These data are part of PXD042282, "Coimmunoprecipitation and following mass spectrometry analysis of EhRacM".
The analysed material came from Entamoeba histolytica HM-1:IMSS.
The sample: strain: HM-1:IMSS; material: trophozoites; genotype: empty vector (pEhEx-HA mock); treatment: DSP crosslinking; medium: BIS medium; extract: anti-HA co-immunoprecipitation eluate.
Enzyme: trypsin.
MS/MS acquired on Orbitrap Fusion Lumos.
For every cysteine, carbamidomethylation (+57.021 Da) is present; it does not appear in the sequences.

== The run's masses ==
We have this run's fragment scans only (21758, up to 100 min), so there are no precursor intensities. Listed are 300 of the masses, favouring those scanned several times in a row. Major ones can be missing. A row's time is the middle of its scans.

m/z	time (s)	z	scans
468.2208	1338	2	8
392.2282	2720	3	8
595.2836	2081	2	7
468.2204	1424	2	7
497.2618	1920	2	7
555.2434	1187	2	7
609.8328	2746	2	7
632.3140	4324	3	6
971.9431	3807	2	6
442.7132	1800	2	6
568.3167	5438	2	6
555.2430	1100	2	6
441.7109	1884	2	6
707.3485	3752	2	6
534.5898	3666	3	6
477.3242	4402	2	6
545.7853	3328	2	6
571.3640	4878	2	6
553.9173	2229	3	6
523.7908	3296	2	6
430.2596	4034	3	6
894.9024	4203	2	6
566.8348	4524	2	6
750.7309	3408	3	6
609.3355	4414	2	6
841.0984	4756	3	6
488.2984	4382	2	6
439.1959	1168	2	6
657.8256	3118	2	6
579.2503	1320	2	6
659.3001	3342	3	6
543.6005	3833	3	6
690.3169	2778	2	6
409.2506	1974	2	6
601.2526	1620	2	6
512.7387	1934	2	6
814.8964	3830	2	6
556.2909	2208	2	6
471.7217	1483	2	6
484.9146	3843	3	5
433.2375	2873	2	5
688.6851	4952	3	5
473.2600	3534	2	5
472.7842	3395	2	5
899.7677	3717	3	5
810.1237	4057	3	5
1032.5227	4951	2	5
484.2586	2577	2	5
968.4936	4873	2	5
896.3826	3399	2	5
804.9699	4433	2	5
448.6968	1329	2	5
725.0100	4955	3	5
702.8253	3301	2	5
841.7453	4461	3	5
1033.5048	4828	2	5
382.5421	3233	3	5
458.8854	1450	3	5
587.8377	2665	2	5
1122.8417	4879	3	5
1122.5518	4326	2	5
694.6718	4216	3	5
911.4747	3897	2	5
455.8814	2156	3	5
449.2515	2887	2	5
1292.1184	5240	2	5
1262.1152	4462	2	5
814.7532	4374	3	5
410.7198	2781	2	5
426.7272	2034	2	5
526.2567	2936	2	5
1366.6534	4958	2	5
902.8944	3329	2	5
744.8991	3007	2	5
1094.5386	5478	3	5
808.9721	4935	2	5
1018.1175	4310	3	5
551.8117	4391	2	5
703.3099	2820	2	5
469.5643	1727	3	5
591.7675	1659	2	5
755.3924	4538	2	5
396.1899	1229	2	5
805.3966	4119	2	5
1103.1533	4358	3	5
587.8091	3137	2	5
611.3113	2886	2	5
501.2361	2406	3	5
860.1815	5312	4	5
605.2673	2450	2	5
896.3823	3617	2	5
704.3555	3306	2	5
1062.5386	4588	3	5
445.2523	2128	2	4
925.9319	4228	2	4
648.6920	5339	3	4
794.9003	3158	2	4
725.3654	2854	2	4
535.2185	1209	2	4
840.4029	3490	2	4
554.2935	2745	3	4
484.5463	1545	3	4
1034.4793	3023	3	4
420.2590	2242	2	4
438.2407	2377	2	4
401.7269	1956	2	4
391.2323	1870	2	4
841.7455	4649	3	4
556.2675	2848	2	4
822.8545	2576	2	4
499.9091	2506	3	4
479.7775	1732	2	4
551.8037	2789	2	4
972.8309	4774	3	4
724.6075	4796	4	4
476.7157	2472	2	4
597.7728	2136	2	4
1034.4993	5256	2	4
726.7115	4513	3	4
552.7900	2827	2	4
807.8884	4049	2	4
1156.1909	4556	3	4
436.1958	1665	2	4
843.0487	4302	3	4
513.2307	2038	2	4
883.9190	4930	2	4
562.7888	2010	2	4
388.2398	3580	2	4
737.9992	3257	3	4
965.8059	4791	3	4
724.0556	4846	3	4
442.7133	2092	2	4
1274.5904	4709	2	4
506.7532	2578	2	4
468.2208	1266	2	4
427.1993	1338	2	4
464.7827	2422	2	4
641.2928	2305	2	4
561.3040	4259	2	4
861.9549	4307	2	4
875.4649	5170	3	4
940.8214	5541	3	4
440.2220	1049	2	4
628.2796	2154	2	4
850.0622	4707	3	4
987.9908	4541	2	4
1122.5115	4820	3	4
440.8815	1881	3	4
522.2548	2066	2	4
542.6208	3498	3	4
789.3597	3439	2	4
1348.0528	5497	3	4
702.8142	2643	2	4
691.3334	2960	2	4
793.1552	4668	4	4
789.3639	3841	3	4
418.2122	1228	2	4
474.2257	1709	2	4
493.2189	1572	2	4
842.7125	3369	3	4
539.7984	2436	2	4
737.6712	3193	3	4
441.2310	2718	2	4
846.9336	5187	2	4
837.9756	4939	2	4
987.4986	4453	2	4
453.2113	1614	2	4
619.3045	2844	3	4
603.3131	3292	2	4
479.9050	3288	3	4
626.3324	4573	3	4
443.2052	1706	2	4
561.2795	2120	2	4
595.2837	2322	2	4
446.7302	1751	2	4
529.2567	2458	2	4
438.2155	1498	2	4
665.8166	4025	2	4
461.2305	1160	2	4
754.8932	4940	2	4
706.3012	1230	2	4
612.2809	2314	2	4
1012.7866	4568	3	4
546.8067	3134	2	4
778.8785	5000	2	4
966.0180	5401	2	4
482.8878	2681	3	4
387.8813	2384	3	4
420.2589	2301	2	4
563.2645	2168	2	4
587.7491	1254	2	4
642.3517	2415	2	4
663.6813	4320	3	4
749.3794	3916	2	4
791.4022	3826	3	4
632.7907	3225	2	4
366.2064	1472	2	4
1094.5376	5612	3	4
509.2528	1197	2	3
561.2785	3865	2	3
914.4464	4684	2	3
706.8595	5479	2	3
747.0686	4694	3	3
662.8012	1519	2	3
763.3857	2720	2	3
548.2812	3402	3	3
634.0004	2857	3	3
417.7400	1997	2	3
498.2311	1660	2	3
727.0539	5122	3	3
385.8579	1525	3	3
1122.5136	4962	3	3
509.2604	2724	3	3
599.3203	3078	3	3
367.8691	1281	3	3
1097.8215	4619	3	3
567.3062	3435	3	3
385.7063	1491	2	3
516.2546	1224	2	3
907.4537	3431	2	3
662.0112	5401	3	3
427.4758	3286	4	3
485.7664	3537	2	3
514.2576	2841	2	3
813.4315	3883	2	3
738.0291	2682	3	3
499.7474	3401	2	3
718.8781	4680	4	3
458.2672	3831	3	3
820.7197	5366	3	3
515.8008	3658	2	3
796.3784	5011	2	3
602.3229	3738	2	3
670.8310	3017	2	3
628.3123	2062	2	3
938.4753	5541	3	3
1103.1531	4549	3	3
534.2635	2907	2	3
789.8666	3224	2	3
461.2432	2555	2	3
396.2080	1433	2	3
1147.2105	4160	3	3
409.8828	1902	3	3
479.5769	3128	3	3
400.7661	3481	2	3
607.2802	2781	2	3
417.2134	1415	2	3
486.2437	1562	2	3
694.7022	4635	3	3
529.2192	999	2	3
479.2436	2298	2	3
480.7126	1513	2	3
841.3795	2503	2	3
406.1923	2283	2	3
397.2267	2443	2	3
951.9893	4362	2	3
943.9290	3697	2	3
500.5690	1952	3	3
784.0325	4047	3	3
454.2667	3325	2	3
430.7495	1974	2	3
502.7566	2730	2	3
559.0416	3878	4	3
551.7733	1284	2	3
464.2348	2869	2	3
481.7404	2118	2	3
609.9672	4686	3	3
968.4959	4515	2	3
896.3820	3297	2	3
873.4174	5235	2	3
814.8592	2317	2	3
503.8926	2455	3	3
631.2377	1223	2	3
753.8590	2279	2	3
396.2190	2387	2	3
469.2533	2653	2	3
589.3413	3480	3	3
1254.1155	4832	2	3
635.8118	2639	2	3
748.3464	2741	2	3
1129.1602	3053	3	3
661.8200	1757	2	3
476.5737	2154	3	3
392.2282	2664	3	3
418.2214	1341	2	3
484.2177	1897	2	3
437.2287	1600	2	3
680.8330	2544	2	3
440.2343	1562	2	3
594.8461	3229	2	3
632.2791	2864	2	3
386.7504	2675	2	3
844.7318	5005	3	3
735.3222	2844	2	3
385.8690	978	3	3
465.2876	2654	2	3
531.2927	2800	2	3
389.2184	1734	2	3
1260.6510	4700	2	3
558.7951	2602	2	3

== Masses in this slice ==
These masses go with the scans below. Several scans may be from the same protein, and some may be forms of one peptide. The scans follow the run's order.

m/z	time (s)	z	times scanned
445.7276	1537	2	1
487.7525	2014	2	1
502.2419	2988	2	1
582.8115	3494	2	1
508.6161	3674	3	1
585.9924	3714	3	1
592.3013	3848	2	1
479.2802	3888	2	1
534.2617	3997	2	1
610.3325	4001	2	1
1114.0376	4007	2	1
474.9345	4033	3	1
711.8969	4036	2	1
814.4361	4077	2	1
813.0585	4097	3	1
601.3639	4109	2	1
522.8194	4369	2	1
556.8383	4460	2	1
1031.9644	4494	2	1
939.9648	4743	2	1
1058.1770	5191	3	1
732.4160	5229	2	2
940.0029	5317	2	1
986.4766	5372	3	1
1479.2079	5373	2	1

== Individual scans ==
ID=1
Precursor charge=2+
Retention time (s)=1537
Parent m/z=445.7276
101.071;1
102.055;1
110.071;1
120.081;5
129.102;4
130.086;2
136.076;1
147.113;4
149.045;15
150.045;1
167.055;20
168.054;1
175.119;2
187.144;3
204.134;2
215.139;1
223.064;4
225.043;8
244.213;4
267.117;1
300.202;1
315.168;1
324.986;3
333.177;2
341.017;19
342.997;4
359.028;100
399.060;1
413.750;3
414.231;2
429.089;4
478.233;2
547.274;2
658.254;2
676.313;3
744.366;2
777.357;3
Putative IDs:
* LTEDVEGK (prob. 90%)
Source protein: Uncharacterized protein (EHI_188120, C4M186)
Assignments:
102.06 → Imm-E
129.10 → y1-H2O
130.09 → y1-NH3
147.11 → y1
187.14 → a2
204.13 → y2
215.14 → b2
315.17 → y3-H2O
333.18 → y3
414.23 → y4-H2O
547.27 → y5
676.31 → y6
777.36 → y7

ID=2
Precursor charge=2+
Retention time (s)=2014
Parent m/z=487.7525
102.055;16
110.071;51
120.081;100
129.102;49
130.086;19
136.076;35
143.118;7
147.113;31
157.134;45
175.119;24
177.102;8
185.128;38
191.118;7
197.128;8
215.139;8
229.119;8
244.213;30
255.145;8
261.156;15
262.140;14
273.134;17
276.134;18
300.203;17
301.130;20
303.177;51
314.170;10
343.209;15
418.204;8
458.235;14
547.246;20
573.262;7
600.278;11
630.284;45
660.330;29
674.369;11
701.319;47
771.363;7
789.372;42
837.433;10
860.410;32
Putative IDs:
* HYAVEIDK (prob. 95%)
Source protein: Long-chain-fatty-acid--CoA ligase, putative (EHI_029050, C4M4W9)
Assignments:
102.06 → Imm-E
110.07 → Imm-H
129.10 → y1-H2O
130.09 → y1-NH3
136.08 → Imm-Y
147.11 → y1
262.14 → y2
273.13 → a2
301.13 → b2
600.28 → b5
674.37 → y6
837.43 → y7
Further peaks fit a co-eluting peptide: LAELEDQR (2+), giving y1 175.12, b2 185.13, y2 303.18, b3 314.17, y3 418.20, y4 547.25, y5 660.33, y6 789.37, y7 860.41

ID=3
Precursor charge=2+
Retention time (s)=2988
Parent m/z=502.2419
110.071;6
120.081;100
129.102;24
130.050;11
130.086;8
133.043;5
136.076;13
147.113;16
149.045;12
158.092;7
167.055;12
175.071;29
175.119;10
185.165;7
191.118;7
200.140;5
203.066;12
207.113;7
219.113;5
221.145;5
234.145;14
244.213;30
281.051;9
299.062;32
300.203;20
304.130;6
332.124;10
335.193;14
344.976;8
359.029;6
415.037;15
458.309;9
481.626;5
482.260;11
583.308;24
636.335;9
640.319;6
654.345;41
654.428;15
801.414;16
Putative IDs:
* DSFATFTSK (prob. 99%)
Source protein: Long-chain-fatty-acid--CoA ligase, putative (EHI_029050, C4M4W9)
Assignments:
120.08 → Imm-F
129.10 → y1-H2O
130.09 → y1-NH3
147.11 → y1
175.07 → a2
191.12 → FA-CO internal
203.07 → b2
219.11 → FA internal
234.15 → y2
332.12 → b3-H2O
335.19 → y3
482.26 → y4
583.31 → y5
636.34 → y6-H2O
654.35 → y6
801.41 → y7

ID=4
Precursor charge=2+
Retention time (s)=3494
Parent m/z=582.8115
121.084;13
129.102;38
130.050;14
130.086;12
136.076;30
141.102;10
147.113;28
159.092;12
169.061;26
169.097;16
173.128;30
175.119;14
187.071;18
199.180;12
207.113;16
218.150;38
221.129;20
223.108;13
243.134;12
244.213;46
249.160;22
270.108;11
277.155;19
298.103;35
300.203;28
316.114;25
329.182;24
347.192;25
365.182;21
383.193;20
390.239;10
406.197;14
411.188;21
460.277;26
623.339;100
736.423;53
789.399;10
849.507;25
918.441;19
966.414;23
Putative IDs:
* EGELIYIEAK (prob. 99%)
Source protein: Long-chain-fatty-acid--CoA ligase, putative (EHI_029050, C4M4W9)
Assignments:
129.10 → y1-H2O
130.09 → y1-NH3
136.08 → Imm-Y
147.11 → y1
169.06 → b2-H2O
187.07 → b2
218.15 → y2
243.13 → EL internal
249.16 → IY-CO internal
277.16 → IY internal
298.10 → b3-H2O
316.11 → b3
329.18 → y3-H2O
347.19 → y3
390.24 → LIY internal
406.20 → YIE internal
411.19 → b4-H2O
460.28 → y4
623.34 → y5
736.42 → y6
849.51 → y7

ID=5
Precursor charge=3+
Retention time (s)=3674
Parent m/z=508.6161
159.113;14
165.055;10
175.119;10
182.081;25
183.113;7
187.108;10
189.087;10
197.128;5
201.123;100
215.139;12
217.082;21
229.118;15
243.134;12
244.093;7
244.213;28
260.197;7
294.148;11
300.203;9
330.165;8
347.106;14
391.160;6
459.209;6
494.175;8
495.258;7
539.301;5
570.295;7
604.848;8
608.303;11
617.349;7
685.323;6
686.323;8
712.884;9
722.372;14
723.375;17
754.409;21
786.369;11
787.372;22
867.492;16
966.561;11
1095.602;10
Putative IDs:
* VSELEVIHEEVIK (prob. 99%)
Source protein: protein-serine/threonine phosphatase (EHI_200730, C4M3X8)
Assignments:
159.11 → a2
187.11 → b2
260.20 → y2
330.17 → SEL internal
459.21 → SELE internal
539.30 → y9-H2O++
604.85 → y10++
617.35 → y5
712.88 → y12++
754.41 → y6
867.49 → y7
966.56 → y8
1095.60 → y9

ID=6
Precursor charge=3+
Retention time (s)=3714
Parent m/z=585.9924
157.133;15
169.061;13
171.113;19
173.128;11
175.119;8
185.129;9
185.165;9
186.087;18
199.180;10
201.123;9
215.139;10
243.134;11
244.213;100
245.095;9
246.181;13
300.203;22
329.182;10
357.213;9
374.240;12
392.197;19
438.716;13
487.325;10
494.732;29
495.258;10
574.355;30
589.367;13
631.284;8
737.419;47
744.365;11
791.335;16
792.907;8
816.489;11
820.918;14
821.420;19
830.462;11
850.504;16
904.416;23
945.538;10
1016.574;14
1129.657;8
Putative IDs:
* GQQALELAENISGGIKK (prob. 90%)
Source protein: Long-chain-fatty-acid--CoA ligase, putative (EHI_029050, C4M4W9)
Assignments:
169.06 → b2-NH3
186.09 → b2
589.37 → y6
816.49 → y8
945.54 → y9
1016.57 → y10
1129.66 → y11

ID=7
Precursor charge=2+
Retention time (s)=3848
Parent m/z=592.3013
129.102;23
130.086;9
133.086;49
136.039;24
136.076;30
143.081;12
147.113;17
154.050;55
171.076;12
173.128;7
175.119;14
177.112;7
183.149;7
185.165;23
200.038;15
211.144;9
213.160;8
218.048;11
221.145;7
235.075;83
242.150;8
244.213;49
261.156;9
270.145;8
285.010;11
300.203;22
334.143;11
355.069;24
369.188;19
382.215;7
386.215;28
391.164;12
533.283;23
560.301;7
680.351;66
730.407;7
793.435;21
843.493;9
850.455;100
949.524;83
Putative IDs:
* SM(ox)VGIFFPNR (prob. 99%)
Source protein: Long-chain-fatty-acid--CoA ligase, putative (EHI_029050, C4M4W9)
Assignments:
171.08 → b2-CH4SO
175.12 → y1
235.08 → b2
270.15 → b3-CH4SO
334.14 → b3
369.19 → y3-NH3
386.22 → y3
391.16 → b4
533.28 → y4
560.30 → precursor-CH4SO++
680.35 → y5
793.44 → y6
850.46 → y7
949.52 → y8

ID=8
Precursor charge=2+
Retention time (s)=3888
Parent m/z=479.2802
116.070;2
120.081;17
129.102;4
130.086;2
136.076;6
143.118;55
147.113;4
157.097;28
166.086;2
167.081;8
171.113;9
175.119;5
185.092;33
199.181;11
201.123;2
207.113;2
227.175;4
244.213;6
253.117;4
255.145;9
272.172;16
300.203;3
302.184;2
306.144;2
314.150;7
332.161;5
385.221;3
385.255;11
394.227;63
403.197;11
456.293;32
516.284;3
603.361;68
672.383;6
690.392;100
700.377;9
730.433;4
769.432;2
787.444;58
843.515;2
Putative IDs:
* GIPSFAIPR (prob. 99%)
Source protein: Long-chain-fatty-acid--CoA ligase, putative (EHI_029050, C4M4W9)
Assignments:
120.08 → Imm-F
143.12 → a2
157.10 → PS-CO internal
167.08 → PS-H2O internal
171.11 → b2
175.12 → y1
185.09 → PS internal
255.15 → y2-NH3
272.17 → y2
302.18 → y5++
306.14 → SFA internal
314.15 → PSF-H2O internal
332.16 → PSF internal
385.22 → y7-H2O++
385.26 → y3
394.23 → y7++
403.20 → PSFA internal
456.29 → y4
516.28 → PSFAI internal
603.36 → y5
672.38 → y6-H2O
690.39 → y6
769.43 → y7-H2O
787.44 → y7

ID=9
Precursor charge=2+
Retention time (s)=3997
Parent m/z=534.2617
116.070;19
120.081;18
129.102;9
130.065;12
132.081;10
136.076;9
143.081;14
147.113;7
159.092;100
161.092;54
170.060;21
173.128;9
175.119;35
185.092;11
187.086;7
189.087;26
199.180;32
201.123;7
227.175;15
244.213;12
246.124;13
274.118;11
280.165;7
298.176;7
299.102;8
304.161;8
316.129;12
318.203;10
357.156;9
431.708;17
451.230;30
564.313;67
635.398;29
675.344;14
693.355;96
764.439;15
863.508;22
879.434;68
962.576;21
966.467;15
Putative IDs:
* TSWELFER (prob. 99%)
Source protein: Long-chain-fatty-acid--CoA ligase, putative (EHI_029050, C4M4W9)
Assignments:
120.08 → Imm-F
159.09 → Imm-W
161.09 → a2
175.12 → y1
189.09 → b2
246.12 → SW-CO internal
274.12 → SW internal
304.16 → y2
316.13 → WE internal
357.16 → b3-H2O
431.71 → y6-NH3++
451.23 → y3
564.31 → y4
675.34 → y5-H2O
693.36 → y5
879.43 → y6
966.47 → y7
Further peaks fit a co-eluting peptide: LLNPSIVVEPHIIR (3+), giving b2 227.18, y5 635.40, y6 764.44, y7 863.51, y8 962.58

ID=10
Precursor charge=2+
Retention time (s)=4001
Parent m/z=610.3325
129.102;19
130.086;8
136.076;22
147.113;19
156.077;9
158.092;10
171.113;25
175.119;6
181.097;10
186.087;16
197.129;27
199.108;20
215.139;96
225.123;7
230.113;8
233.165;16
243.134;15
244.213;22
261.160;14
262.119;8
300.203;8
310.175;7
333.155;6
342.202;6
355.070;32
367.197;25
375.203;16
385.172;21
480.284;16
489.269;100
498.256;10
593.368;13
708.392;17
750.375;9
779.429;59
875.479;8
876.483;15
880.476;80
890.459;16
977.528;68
Putative IDs:
* ELPTADILGYK (prob. 99%)
Source protein: Long-chain-fatty-acid--CoA ligase, putative (EHI_029050, C4M4W9)
Assignments:
129.10 → y1-H2O
130.09 → y1-NH3
136.08 → Imm-Y
147.11 → y1
171.11 → LG internal
181.10 → PT-H2O internal
199.11 → PT internal
215.14 → a2
225.12 → b2-H2O
243.13 → b2
310.18 → y2
342.20 → DIL internal
367.20 → y3
385.17 → PTAD internal
480.28 → y4
489.27 → y9++
498.26 → PTADI internal
593.37 → y5
708.39 → y6
779.43 → y7
880.48 → y8
977.53 → y9

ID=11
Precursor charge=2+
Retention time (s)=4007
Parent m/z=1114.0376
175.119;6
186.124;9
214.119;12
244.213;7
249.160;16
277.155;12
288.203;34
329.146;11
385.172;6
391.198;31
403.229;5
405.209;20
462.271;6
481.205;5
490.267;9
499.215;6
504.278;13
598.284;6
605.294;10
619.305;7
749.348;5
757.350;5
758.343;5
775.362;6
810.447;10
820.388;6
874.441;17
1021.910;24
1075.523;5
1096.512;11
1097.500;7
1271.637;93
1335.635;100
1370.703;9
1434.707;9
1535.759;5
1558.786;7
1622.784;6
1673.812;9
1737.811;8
Putative IDs:
* YINVDSTVPYSNPM(ox)NLDIR (prob. 99%)
Source protein: Long-chain-fatty-acid--CoA ligase, putative (EHI_029050, C4M4W9)
Assignments:
175.12 → y1
186.12 → NV-CO internal
214.12 → NV internal
249.16 → a2
277.16 → b2
288.20 → y2
329.15 → NVD internal
391.20 → b3
403.23 → y3
462.27 → a4
490.27 → b4
605.29 → b5
775.36 → b7-H2O
810.45 → y7-CH4SO
874.44 → y7
1075.52 → y9
1271.64 → y11-CH4SO
1335.64 → y11
1370.70 → y12-CH4SO
1434.71 → y12
1535.76 → y13
1558.79 → y14-CH4SO
1622.78 → y14
1673.81 → y15-CH4SO
1737.81 → y15

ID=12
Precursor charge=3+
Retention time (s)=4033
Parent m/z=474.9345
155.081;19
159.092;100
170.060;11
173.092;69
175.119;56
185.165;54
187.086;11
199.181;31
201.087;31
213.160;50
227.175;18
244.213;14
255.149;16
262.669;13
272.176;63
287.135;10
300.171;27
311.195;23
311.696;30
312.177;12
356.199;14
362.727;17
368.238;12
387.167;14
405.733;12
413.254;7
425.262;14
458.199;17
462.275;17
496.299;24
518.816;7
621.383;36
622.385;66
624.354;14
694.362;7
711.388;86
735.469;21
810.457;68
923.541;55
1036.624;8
Putative IDs:
* AEWIIVSQALHR (prob. 99%)
Source protein: Long-chain-fatty-acid--CoA ligase, putative (EHI_029050, C4M4W9)
Assignments:
159.09 → Imm-W
173.09 → a2
175.12 → y1
185.17 → IV-CO internal
199.18 → II-CO internal
201.09 → b2
213.16 → IV internal
227.18 → II internal
272.18 → WI-CO internal
287.14 → SQA internal
300.17 → WI internal
312.18 → y2
356.20 → y6++
387.17 → b3
405.73 → y7++
413.25 → WII internal
425.26 → y3
462.28 → y8++
496.30 → y4
518.82 → y9++
624.35 → y5
694.36 → y6-NH3
711.39 → y6
810.46 → y7
923.54 → y8
1036.62 → y9

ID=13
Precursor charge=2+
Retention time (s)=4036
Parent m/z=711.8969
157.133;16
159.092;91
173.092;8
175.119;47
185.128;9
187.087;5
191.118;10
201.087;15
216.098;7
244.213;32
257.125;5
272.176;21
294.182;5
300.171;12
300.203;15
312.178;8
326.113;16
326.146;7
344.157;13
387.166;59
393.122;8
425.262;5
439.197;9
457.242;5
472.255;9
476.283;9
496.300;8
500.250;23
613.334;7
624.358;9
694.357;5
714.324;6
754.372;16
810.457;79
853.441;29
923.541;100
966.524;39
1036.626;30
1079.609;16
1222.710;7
The same neutral mass as scan 12, at another charge and at about the same time. Recurring here: that scan's y1, y2, y3, y4, y5, y7, y8 and y9.
Putative IDs:
* AEWIIVSQALHR (prob. 99%)
Source protein: Long-chain-fatty-acid--CoA ligase, putative (EHI_029050, C4M4W9)
Assignments:
157.13 → AL-CO internal
159.09 → Imm-W
173.09 → a2
175.12 → y1
185.13 → AL internal
201.09 → b2
216.10 → SQ internal
272.18 → WI-CO internal
300.17 → WI internal
312.18 → y2
387.17 → b3
425.26 → y3
472.26 → a4
496.30 → y4
500.25 → b4
613.33 → b5
624.36 → y5
694.36 → y6-NH3
810.46 → y7
923.54 → y8
1036.63 → y9
1222.71 → y10

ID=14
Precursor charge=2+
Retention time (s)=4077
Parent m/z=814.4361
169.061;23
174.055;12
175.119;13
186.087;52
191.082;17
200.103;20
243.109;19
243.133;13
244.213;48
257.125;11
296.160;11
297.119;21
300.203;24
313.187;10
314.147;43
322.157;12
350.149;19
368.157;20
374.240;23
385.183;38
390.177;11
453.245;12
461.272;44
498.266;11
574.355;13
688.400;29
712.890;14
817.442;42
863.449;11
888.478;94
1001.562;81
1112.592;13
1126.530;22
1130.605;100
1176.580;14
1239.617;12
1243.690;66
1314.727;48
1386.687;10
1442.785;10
Relative to scan 6, this peptide measures about 128.10 Da lighter. Recurring here: scan 6's b2. Shifted by that mass: scan 6's y6 to 461.27 (y5 here), y8 to 688.40 (y7 here), y9 to 817.44 (y8 here), y10 to 888.48 (y9 here), y11 to 1001.56 (y10 here).
Putative IDs:
* GQQALELAENISGGIK (prob. 99%)
Source protein: Long-chain-fatty-acid--CoA ligase, putative (EHI_029050, C4M4W9)
Assignments:
169.06 → b2-NH3
186.09 → b2
200.10 → QA internal
243.13 → LE internal
257.13 → QQ internal
297.12 → b3-NH3
313.19 → QAL internal
314.15 → b3
368.16 → b4-NH3
374.24 → y4
385.18 → b4
461.27 → y5
498.27 → b5
574.36 → y6
688.40 → y7
712.89 → y14-H2O++
817.44 → y8
888.48 → y9
1001.56 → y10
1112.59 → y11-H2O
1130.61 → y11
1243.69 → y12
1314.73 → y13
1442.79 → y14

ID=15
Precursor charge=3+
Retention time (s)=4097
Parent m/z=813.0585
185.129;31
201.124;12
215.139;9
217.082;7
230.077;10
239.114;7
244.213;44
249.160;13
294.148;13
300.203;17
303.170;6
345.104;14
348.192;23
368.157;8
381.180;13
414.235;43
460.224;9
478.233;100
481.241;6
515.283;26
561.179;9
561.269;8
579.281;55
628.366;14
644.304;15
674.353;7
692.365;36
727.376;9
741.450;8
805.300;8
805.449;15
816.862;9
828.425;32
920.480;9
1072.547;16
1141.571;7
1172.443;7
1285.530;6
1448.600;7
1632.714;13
Putative IDs:
* ALYIEHTPFSEDNDLLTPSM(ox)K (prob. 99%)
Source protein: Long-chain-fatty-acid--CoA ligase, putative (EHI_029050, C4M4W9)
Assignments:
185.13 → b2
215.14 → LT internal
217.08 → SE internal
230.08 → DN internal
239.11 → HT internal
294.15 → y2
345.10 → DND internal
348.19 → b3
368.16 → EHT internal
381.18 → y3
414.24 → y4-CH4SO
460.22 → y4-H2O
478.23 → y4
481.24 → IEHT internal
515.28 → y5-CH4SO
561.27 → y5-H2O
579.28 → y5
628.37 → y6-CH4SO
674.35 → y6-H2O
692.37 → y6
727.38 → b6
741.45 → y7-CH4SO
805.45 → y7
816.86 → b14++
828.43 → b7
920.48 → y8
1072.55 → b9
1141.57 → b10-H2O
1632.71 → b14

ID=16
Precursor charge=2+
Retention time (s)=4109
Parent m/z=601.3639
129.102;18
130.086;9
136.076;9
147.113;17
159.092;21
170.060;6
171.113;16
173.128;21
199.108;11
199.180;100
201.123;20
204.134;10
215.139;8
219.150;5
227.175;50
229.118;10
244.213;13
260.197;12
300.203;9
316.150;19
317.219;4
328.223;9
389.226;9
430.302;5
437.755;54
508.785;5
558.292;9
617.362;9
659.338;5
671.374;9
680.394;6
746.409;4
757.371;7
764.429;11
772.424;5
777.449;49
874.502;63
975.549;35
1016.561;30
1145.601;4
Putative IDs:
* LITPPSYLLGK (prob. 99%)
Source protein: Long-chain-fatty-acid--CoA ligase, putative (EHI_029050, C4M4W9)
Assignments:
129.10 → y1-H2O
130.09 → y1-NH3
136.08 → Imm-Y
147.11 → y1
171.11 → LG internal
199.11 → TP internal
199.18 → a2
204.13 → y2
215.14 → IT internal
227.18 → b2
317.22 → y3
328.22 → b3
389.23 → y7++
430.30 → y4
437.76 → y8++
558.29 → PPSYL internal
671.37 → PPSYLL internal
680.39 → y6
772.42 → b7
777.45 → y7
874.50 → y8
975.55 → y9

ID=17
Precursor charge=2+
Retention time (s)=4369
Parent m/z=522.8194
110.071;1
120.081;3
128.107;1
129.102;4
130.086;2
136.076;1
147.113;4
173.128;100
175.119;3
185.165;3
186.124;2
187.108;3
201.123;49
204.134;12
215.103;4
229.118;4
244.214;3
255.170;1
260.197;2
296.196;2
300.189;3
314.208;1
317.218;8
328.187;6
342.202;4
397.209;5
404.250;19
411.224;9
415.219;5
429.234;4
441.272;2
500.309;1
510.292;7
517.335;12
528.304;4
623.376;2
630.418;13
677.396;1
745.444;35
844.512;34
Putative IDs:
* SLVDIISIGK (prob. 99%)
Source protein: Long-chain-fatty-acid--CoA ligase, putative (EHI_029050, C4M4W9)
Assignments:
129.10 → y1-H2O
130.09 → y1-NH3
147.11 → y1
173.13 → a2
186.12 → y2-H2O
187.11 → y2-NH3
201.12 → b2
204.13 → y2
215.10 → VD internal
229.12 → DI internal
296.20 → IIS-H2O internal
300.19 → b3
314.21 → IIS internal
317.22 → y3
328.19 → LVD internal
342.20 → DII internal
397.21 → b4-H2O
404.25 → y4
415.22 → b4
429.23 → DIIS internal
441.27 → LVDI internal
500.31 → y5-NH3
510.29 → b5-H2O
517.34 → y5
528.30 → b5
623.38 → b6-H2O
630.42 → y6
745.44 → y7
844.51 → y8

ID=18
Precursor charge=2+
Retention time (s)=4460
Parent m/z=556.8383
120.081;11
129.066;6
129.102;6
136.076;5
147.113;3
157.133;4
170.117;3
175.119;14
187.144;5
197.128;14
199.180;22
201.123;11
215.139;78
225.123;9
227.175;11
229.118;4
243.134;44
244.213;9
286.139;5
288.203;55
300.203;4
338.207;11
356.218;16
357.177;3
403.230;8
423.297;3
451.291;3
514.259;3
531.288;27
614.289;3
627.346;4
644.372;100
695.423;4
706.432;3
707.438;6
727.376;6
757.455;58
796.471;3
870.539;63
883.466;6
Putative IDs:
* EILILQDLR (prob. 99%)
Source protein: non-specific serine/threonine protein kinase (EHI_006800, C4M0F3)
Assignments:
175.12 → y1
199.18 → IL-CO internal
201.12 → DL-CO internal
215.14 → a2
225.12 → b2-H2O
227.18 → IL internal
229.12 → DL internal
243.13 → b2
288.20 → y2
338.21 → b3-H2O
356.22 → b3
357.18 → LQD internal
403.23 → y3
451.29 → b4-H2O
514.26 → y4-NH3
531.29 → y4
627.35 → y5-NH3
644.37 → y5
757.46 → y6
870.54 → y7

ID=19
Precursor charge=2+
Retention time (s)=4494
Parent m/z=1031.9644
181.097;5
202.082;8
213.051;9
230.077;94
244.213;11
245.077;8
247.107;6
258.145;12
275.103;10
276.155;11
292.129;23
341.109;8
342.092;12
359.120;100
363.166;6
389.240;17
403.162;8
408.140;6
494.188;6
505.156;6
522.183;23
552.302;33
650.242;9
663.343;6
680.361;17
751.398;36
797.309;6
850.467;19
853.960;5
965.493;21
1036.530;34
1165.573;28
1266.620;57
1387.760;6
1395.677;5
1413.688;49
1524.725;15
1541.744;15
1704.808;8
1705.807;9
Putative IDs:
* NDEYQFTEADVAQYLEK (prob. 99%)
Source protein: protein-serine/threonine phosphatase (EHI_200730, C4M3X8)
Assignments:
202.08 → a2
213.05 → b2-NH3
230.08 → b2
245.08 → DE internal
258.15 → y2-H2O
276.16 → y2
292.13 → YQ internal
341.11 → b3-H2O
342.09 → b3-NH3
359.12 → b3
363.17 → AQY internal
389.24 → y3
408.14 → DEY internal
494.19 → a4
505.16 → b4-NH3
522.18 → b4
552.30 → y4
650.24 → b5
680.36 → y5
751.40 → y6
797.31 → b6
850.47 → y7
965.49 → y8
1036.53 → y9
1165.57 → y10
1266.62 → y11
1395.68 → y12-H2O
1413.69 → y12
1524.73 → y13-NH3
1541.74 → y13
1704.81 → y14
1705.81 → y14 iso1

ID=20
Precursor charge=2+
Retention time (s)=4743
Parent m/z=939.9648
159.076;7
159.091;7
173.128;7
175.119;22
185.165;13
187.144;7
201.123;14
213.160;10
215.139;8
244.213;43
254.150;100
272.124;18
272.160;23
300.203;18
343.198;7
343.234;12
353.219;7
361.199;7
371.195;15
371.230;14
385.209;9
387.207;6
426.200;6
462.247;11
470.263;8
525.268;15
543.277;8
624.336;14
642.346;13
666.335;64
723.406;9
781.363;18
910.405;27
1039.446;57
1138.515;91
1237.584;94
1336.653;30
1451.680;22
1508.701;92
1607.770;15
Putative IDs:
* GTLVGDVVVEEDGFTWR (prob. 99%)
Source protein: Uncharacterized protein (EHI_188120, C4M186)
Assignments:
159.08 → b2
159.09 → Imm-W
175.12 → y1
185.17 → LV-CO internal
187.14 → TL-CO internal
213.16 → LV internal
215.14 → TL internal
254.15 → b3-H2O
272.12 → VGD internal
272.16 → b3
343.23 → a4
353.22 → b4-H2O
361.20 → y2
371.20 → VGDV internal
371.23 → b4
385.21 → LVGD internal
462.25 → y3
525.27 → b6-H2O
543.28 → b6
624.34 → b7-H2O
642.35 → b7
666.34 → y5
723.41 → b8-H2O
781.36 → y6
910.41 → y7
1039.45 → y8
1138.52 → y9
1237.58 → y10
1336.65 → y11
1451.68 → y12
1508.70 → y13
1607.77 → y14

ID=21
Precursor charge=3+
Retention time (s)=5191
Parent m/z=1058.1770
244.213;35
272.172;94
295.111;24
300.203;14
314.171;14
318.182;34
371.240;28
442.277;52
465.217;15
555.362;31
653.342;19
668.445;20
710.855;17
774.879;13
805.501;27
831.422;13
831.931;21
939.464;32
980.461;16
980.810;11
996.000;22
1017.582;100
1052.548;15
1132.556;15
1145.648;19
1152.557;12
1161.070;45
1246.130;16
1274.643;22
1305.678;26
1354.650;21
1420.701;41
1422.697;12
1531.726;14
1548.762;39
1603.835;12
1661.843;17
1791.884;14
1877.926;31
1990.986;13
Putative IDs:
* VAFM(ox)CGGLGCLLSEIQDCQPDHLIAVPR (prob. 99%)
Source protein: Long-chain-fatty-acid--CoA ligase, putative (EHI_029050, C4M4W9)
Assignments:
272.17 → y2
295.11 → FM(ox) internal
318.18 → b3
371.24 → y3
442.28 → y4
465.22 → b4
555.36 → y5
653.34 → y11++
668.45 → y6
710.86 → y12++
774.88 → y13++
805.50 → y7
831.42 → y14++
831.93 → y14++ iso1
939.46 → y16++
996.00 → y17++
1017.58 → y9
1052.55 → y18++
1132.56 → y19++
1145.65 → y10
1152.56 → y20-NH3++
1161.07 → y20++
1246.13 → y22++
1274.64 → y23++
1305.68 → y11
1354.65 → y24++
1420.70 → y12
1531.73 → y13-NH3
1548.76 → y13
1661.84 → y14
1877.93 → y16
1990.99 → y17

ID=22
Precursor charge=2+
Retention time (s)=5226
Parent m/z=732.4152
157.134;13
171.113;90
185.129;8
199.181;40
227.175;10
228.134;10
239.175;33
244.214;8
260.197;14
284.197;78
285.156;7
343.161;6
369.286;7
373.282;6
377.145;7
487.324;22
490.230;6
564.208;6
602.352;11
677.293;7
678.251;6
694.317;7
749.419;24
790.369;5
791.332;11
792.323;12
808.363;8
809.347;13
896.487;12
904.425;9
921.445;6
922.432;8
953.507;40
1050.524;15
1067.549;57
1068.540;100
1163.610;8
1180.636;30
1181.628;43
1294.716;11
Putative IDs:
* VAIINGFFDNILK (prob. 99%)
Source protein: Uncharacterized protein (EHI_188120, C4M186)
Assignments:
157.13 → AI-CO internal
171.11 → b2
185.13 → AI internal
199.18 → II-CO internal
227.18 → II internal
228.13 → IN internal
260.20 → y2
284.20 → b3
285.16 → ING internal
343.16 → DNI internal
373.28 → y3
377.15 → FDN internal
487.32 → y4
490.23 → FDNI internal
602.35 → y5
749.42 → y6
896.49 → y7
953.51 → y8
1050.52 → y9-NH3
1067.55 → y9
1163.61 → y10-NH3
1180.64 → y10

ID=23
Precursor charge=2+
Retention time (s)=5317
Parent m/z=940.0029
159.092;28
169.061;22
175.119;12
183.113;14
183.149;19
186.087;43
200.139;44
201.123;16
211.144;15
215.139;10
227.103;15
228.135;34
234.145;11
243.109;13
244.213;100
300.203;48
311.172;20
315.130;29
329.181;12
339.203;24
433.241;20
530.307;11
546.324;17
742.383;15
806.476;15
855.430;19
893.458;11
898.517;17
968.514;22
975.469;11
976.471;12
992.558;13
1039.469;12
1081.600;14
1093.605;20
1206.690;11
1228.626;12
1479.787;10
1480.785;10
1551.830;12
Putative IDs:
* NLTASDALTWFIIAQSK (prob. 99%)
Source protein: protein-serine/threonine phosphatase (EHI_200730, C4M3X8)
Assignments:
159.09 → Imm-W
200.14 → a2
228.14 → b2
234.15 → y2
311.17 → b3-H2O
329.18 → b3
433.24 → y4
546.32 → y5
806.48 → y7
992.56 → y8
1093.61 → y9
1206.69 → y10
1479.79 → y13
1480.79 → y13 iso1

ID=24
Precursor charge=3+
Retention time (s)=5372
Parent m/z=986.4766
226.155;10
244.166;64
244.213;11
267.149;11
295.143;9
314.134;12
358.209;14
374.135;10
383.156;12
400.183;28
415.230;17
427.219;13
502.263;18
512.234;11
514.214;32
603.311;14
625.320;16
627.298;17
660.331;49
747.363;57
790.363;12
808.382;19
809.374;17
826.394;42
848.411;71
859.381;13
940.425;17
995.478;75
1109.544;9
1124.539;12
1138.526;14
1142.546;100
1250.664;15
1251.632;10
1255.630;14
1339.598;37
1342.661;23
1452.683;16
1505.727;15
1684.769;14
Putative IDs:
* SNPTPTDLPSVDDIYSIFFTSGTSGNPK (prob. 99%)
Source protein: Long-chain-fatty-acid--CoA ligase, putative (EHI_029050, C4M4W9)
Assignments:
226.16 → y2-H2O
244.17 → y2
267.15 → FF-CO internal
295.14 → FF internal
314.13 → PTD internal
358.21 → y3
383.16 → b4-NH3
400.18 → b4
415.23 → y4
427.22 → PTDL internal
502.26 → y5
512.23 → PTPTD internal
514.21 → PSVDD internal
603.31 → y6
625.32 → PTPTDL internal
627.30 → PSVDDI internal
660.33 → y7
747.36 → y8
808.38 → b8-H2O
809.37 → b8-NH3
826.39 → b8
848.41 → y9
995.48 → y10
1109.54 → b11
1124.54 → y11-H2O
1142.55 → y11
1255.63 → y12
1339.60 → b13
1342.66 → y13
1452.68 → b14
1505.73 → y14
1684.77 → b16-H2O

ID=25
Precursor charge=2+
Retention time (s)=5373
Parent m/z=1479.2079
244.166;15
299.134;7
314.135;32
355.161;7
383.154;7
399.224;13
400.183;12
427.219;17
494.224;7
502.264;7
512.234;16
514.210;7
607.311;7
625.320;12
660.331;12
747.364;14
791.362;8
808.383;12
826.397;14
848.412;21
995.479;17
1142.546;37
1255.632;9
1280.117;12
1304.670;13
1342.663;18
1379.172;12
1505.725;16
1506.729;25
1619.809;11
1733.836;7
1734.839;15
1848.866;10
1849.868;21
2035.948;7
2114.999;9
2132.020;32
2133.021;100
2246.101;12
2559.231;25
Same neutral mass as scan 24, in a different charge state and at about the same time. The peaks in common include scan 24's y7, y8, y9, y10, y11, y12, y13 and y14.
Putative IDs:
* SNPTPTDLPSVDDIYSIFFTSGTSGNPK (prob. 99%)
Source protein: Long-chain-fatty-acid--CoA ligase, putative (EHI_029050, C4M4W9)
Assignments:
244.17 → y2
299.13 → b3
314.14 → PTD internal
383.15 → b4-NH3
400.18 → b4
427.22 → PTDL internal
502.26 → y5
512.23 → PTPTD internal
625.32 → PTPTDL internal
660.33 → y7
747.36 → y8
808.38 → b8-H2O
826.40 → b8
848.41 → y9
995.48 → y10
1142.55 → y11
1255.63 → y12
1342.66 → y13
1505.73 → y14
1506.73 → y14 iso1
1733.84 → y16
1848.87 → y17
1849.87 → y17 iso1
2115.00 → y20-NH3
2132.02 → y20

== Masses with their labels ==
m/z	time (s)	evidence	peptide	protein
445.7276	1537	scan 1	LTEDVEGK	Uncharacterized protein (C4M186)
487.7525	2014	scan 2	HYAVEIDK	Long-chain-fatty-acid--CoA ligase, putative (C4M4W9)
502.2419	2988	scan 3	DSFATFTSK	Long-chain-fatty-acid--CoA ligase, putative (C4M4W9)
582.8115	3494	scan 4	EGELIYIEAK	Long-chain-fatty-acid--CoA ligase, putative (C4M4W9)
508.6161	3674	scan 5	VSELEVIHEEVIK	protein-serine/threonine phosphatase (C4M3X8)
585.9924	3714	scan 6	GQQALELAENISGGIKK	Long-chain-fatty-acid--CoA ligase, putative (C4M4W9)
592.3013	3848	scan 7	SM(ox)VGIFFPNR	Long-chain-fatty-acid--CoA ligase, putative (C4M4W9)
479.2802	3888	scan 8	GIPSFAIPR	Long-chain-fatty-acid--CoA ligase, putative (C4M4W9)
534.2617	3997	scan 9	TSWELFER	Long-chain-fatty-acid--CoA ligase, putative (C4M4W9)
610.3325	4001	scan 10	ELPTADILGYK	Long-chain-fatty-acid--CoA ligase, putative (C4M4W9)
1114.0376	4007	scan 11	YINVDSTVPYSNPM(ox)NLDIR	Long-chain-fatty-acid--CoA ligase, putative (C4M4W9)
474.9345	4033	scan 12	AEWIIVSQALHR	Long-chain-fatty-acid--CoA ligase, putative (C4M4W9)
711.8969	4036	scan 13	AEWIIVSQALHR	Long-chain-fatty-acid--CoA ligase, putative (C4M4W9)
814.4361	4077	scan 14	GQQALELAENISGGIK	Long-chain-fatty-acid--CoA ligase, putative (C4M4W9)
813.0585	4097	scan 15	ALYIEHTPFSEDNDLLTPSM(ox)K	Long-chain-fatty-acid--CoA ligase, putative (C4M4W9)
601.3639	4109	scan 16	LITPPSYLLGK	Long-chain-fatty-acid--CoA ligase, putative (C4M4W9)
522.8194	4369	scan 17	SLVDIISIGK	Long-chain-fatty-acid--CoA ligase, putative (C4M4W9)
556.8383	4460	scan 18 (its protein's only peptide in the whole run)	EILILQDLR	non-specific serine/threonine protein kinase (C4M0F3) (rests on one peptide)
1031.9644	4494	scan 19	NDEYQFTEADVAQYLEK	protein-serine/threonine phosphatase (C4M3X8)
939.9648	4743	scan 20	GTLVGDVVVEEDGFTWR	Uncharacterized protein (C4M186)
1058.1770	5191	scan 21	VAFM(ox)CGGLGCLLSEIQDCQPDHLIAVPR	Long-chain-fatty-acid--CoA ligase, putative (C4M4W9)
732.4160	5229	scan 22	VAIINGFFDNILK	Uncharacterized protein (C4M186)
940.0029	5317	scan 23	NLTASDALTWFIIAQSK	protein-serine/threonine phosphatase (C4M3X8)
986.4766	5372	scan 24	SNPTPTDLPSVDDIYSIFFTSGTSGNPK	Long-chain-fatty-acid--CoA ligase, putative (C4M4W9)
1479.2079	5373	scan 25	SNPTPTDLPSVDDIYSIFFTSGTSGNPK	Long-chain-fatty-acid--CoA ligase, putative (C4M4W9)

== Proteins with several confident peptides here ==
- Scans 1, 20 and 22: 3 peptides of Uncharacterized protein (EHI_188120, C4M186). These scans cover residues 89-109 and 134-150 of its 167 residues.
- Scans 2, 3, 4, 6, 7, 8, 9, 10, 11, 12, 13, 14, 15, 16, 17, 21, 24 and 25: 16 peptides of Long-chain-fatty-acid--CoA ligase, putative (EHI_029050, C4M4W9). These scans cover residues 16-25, 36-52, 56-66, 85-101, 109-130, 181-237, 295-322, 344-354, 559-588 and 597-604 of its 613 residues.
- Scans 5, 19 and 23: 3 peptides of protein-serine/threonine phosphatase (EHI_200730, C4M3X8). These scans cover residues 15-27, 185-201 and 215-231 of its 324 residues.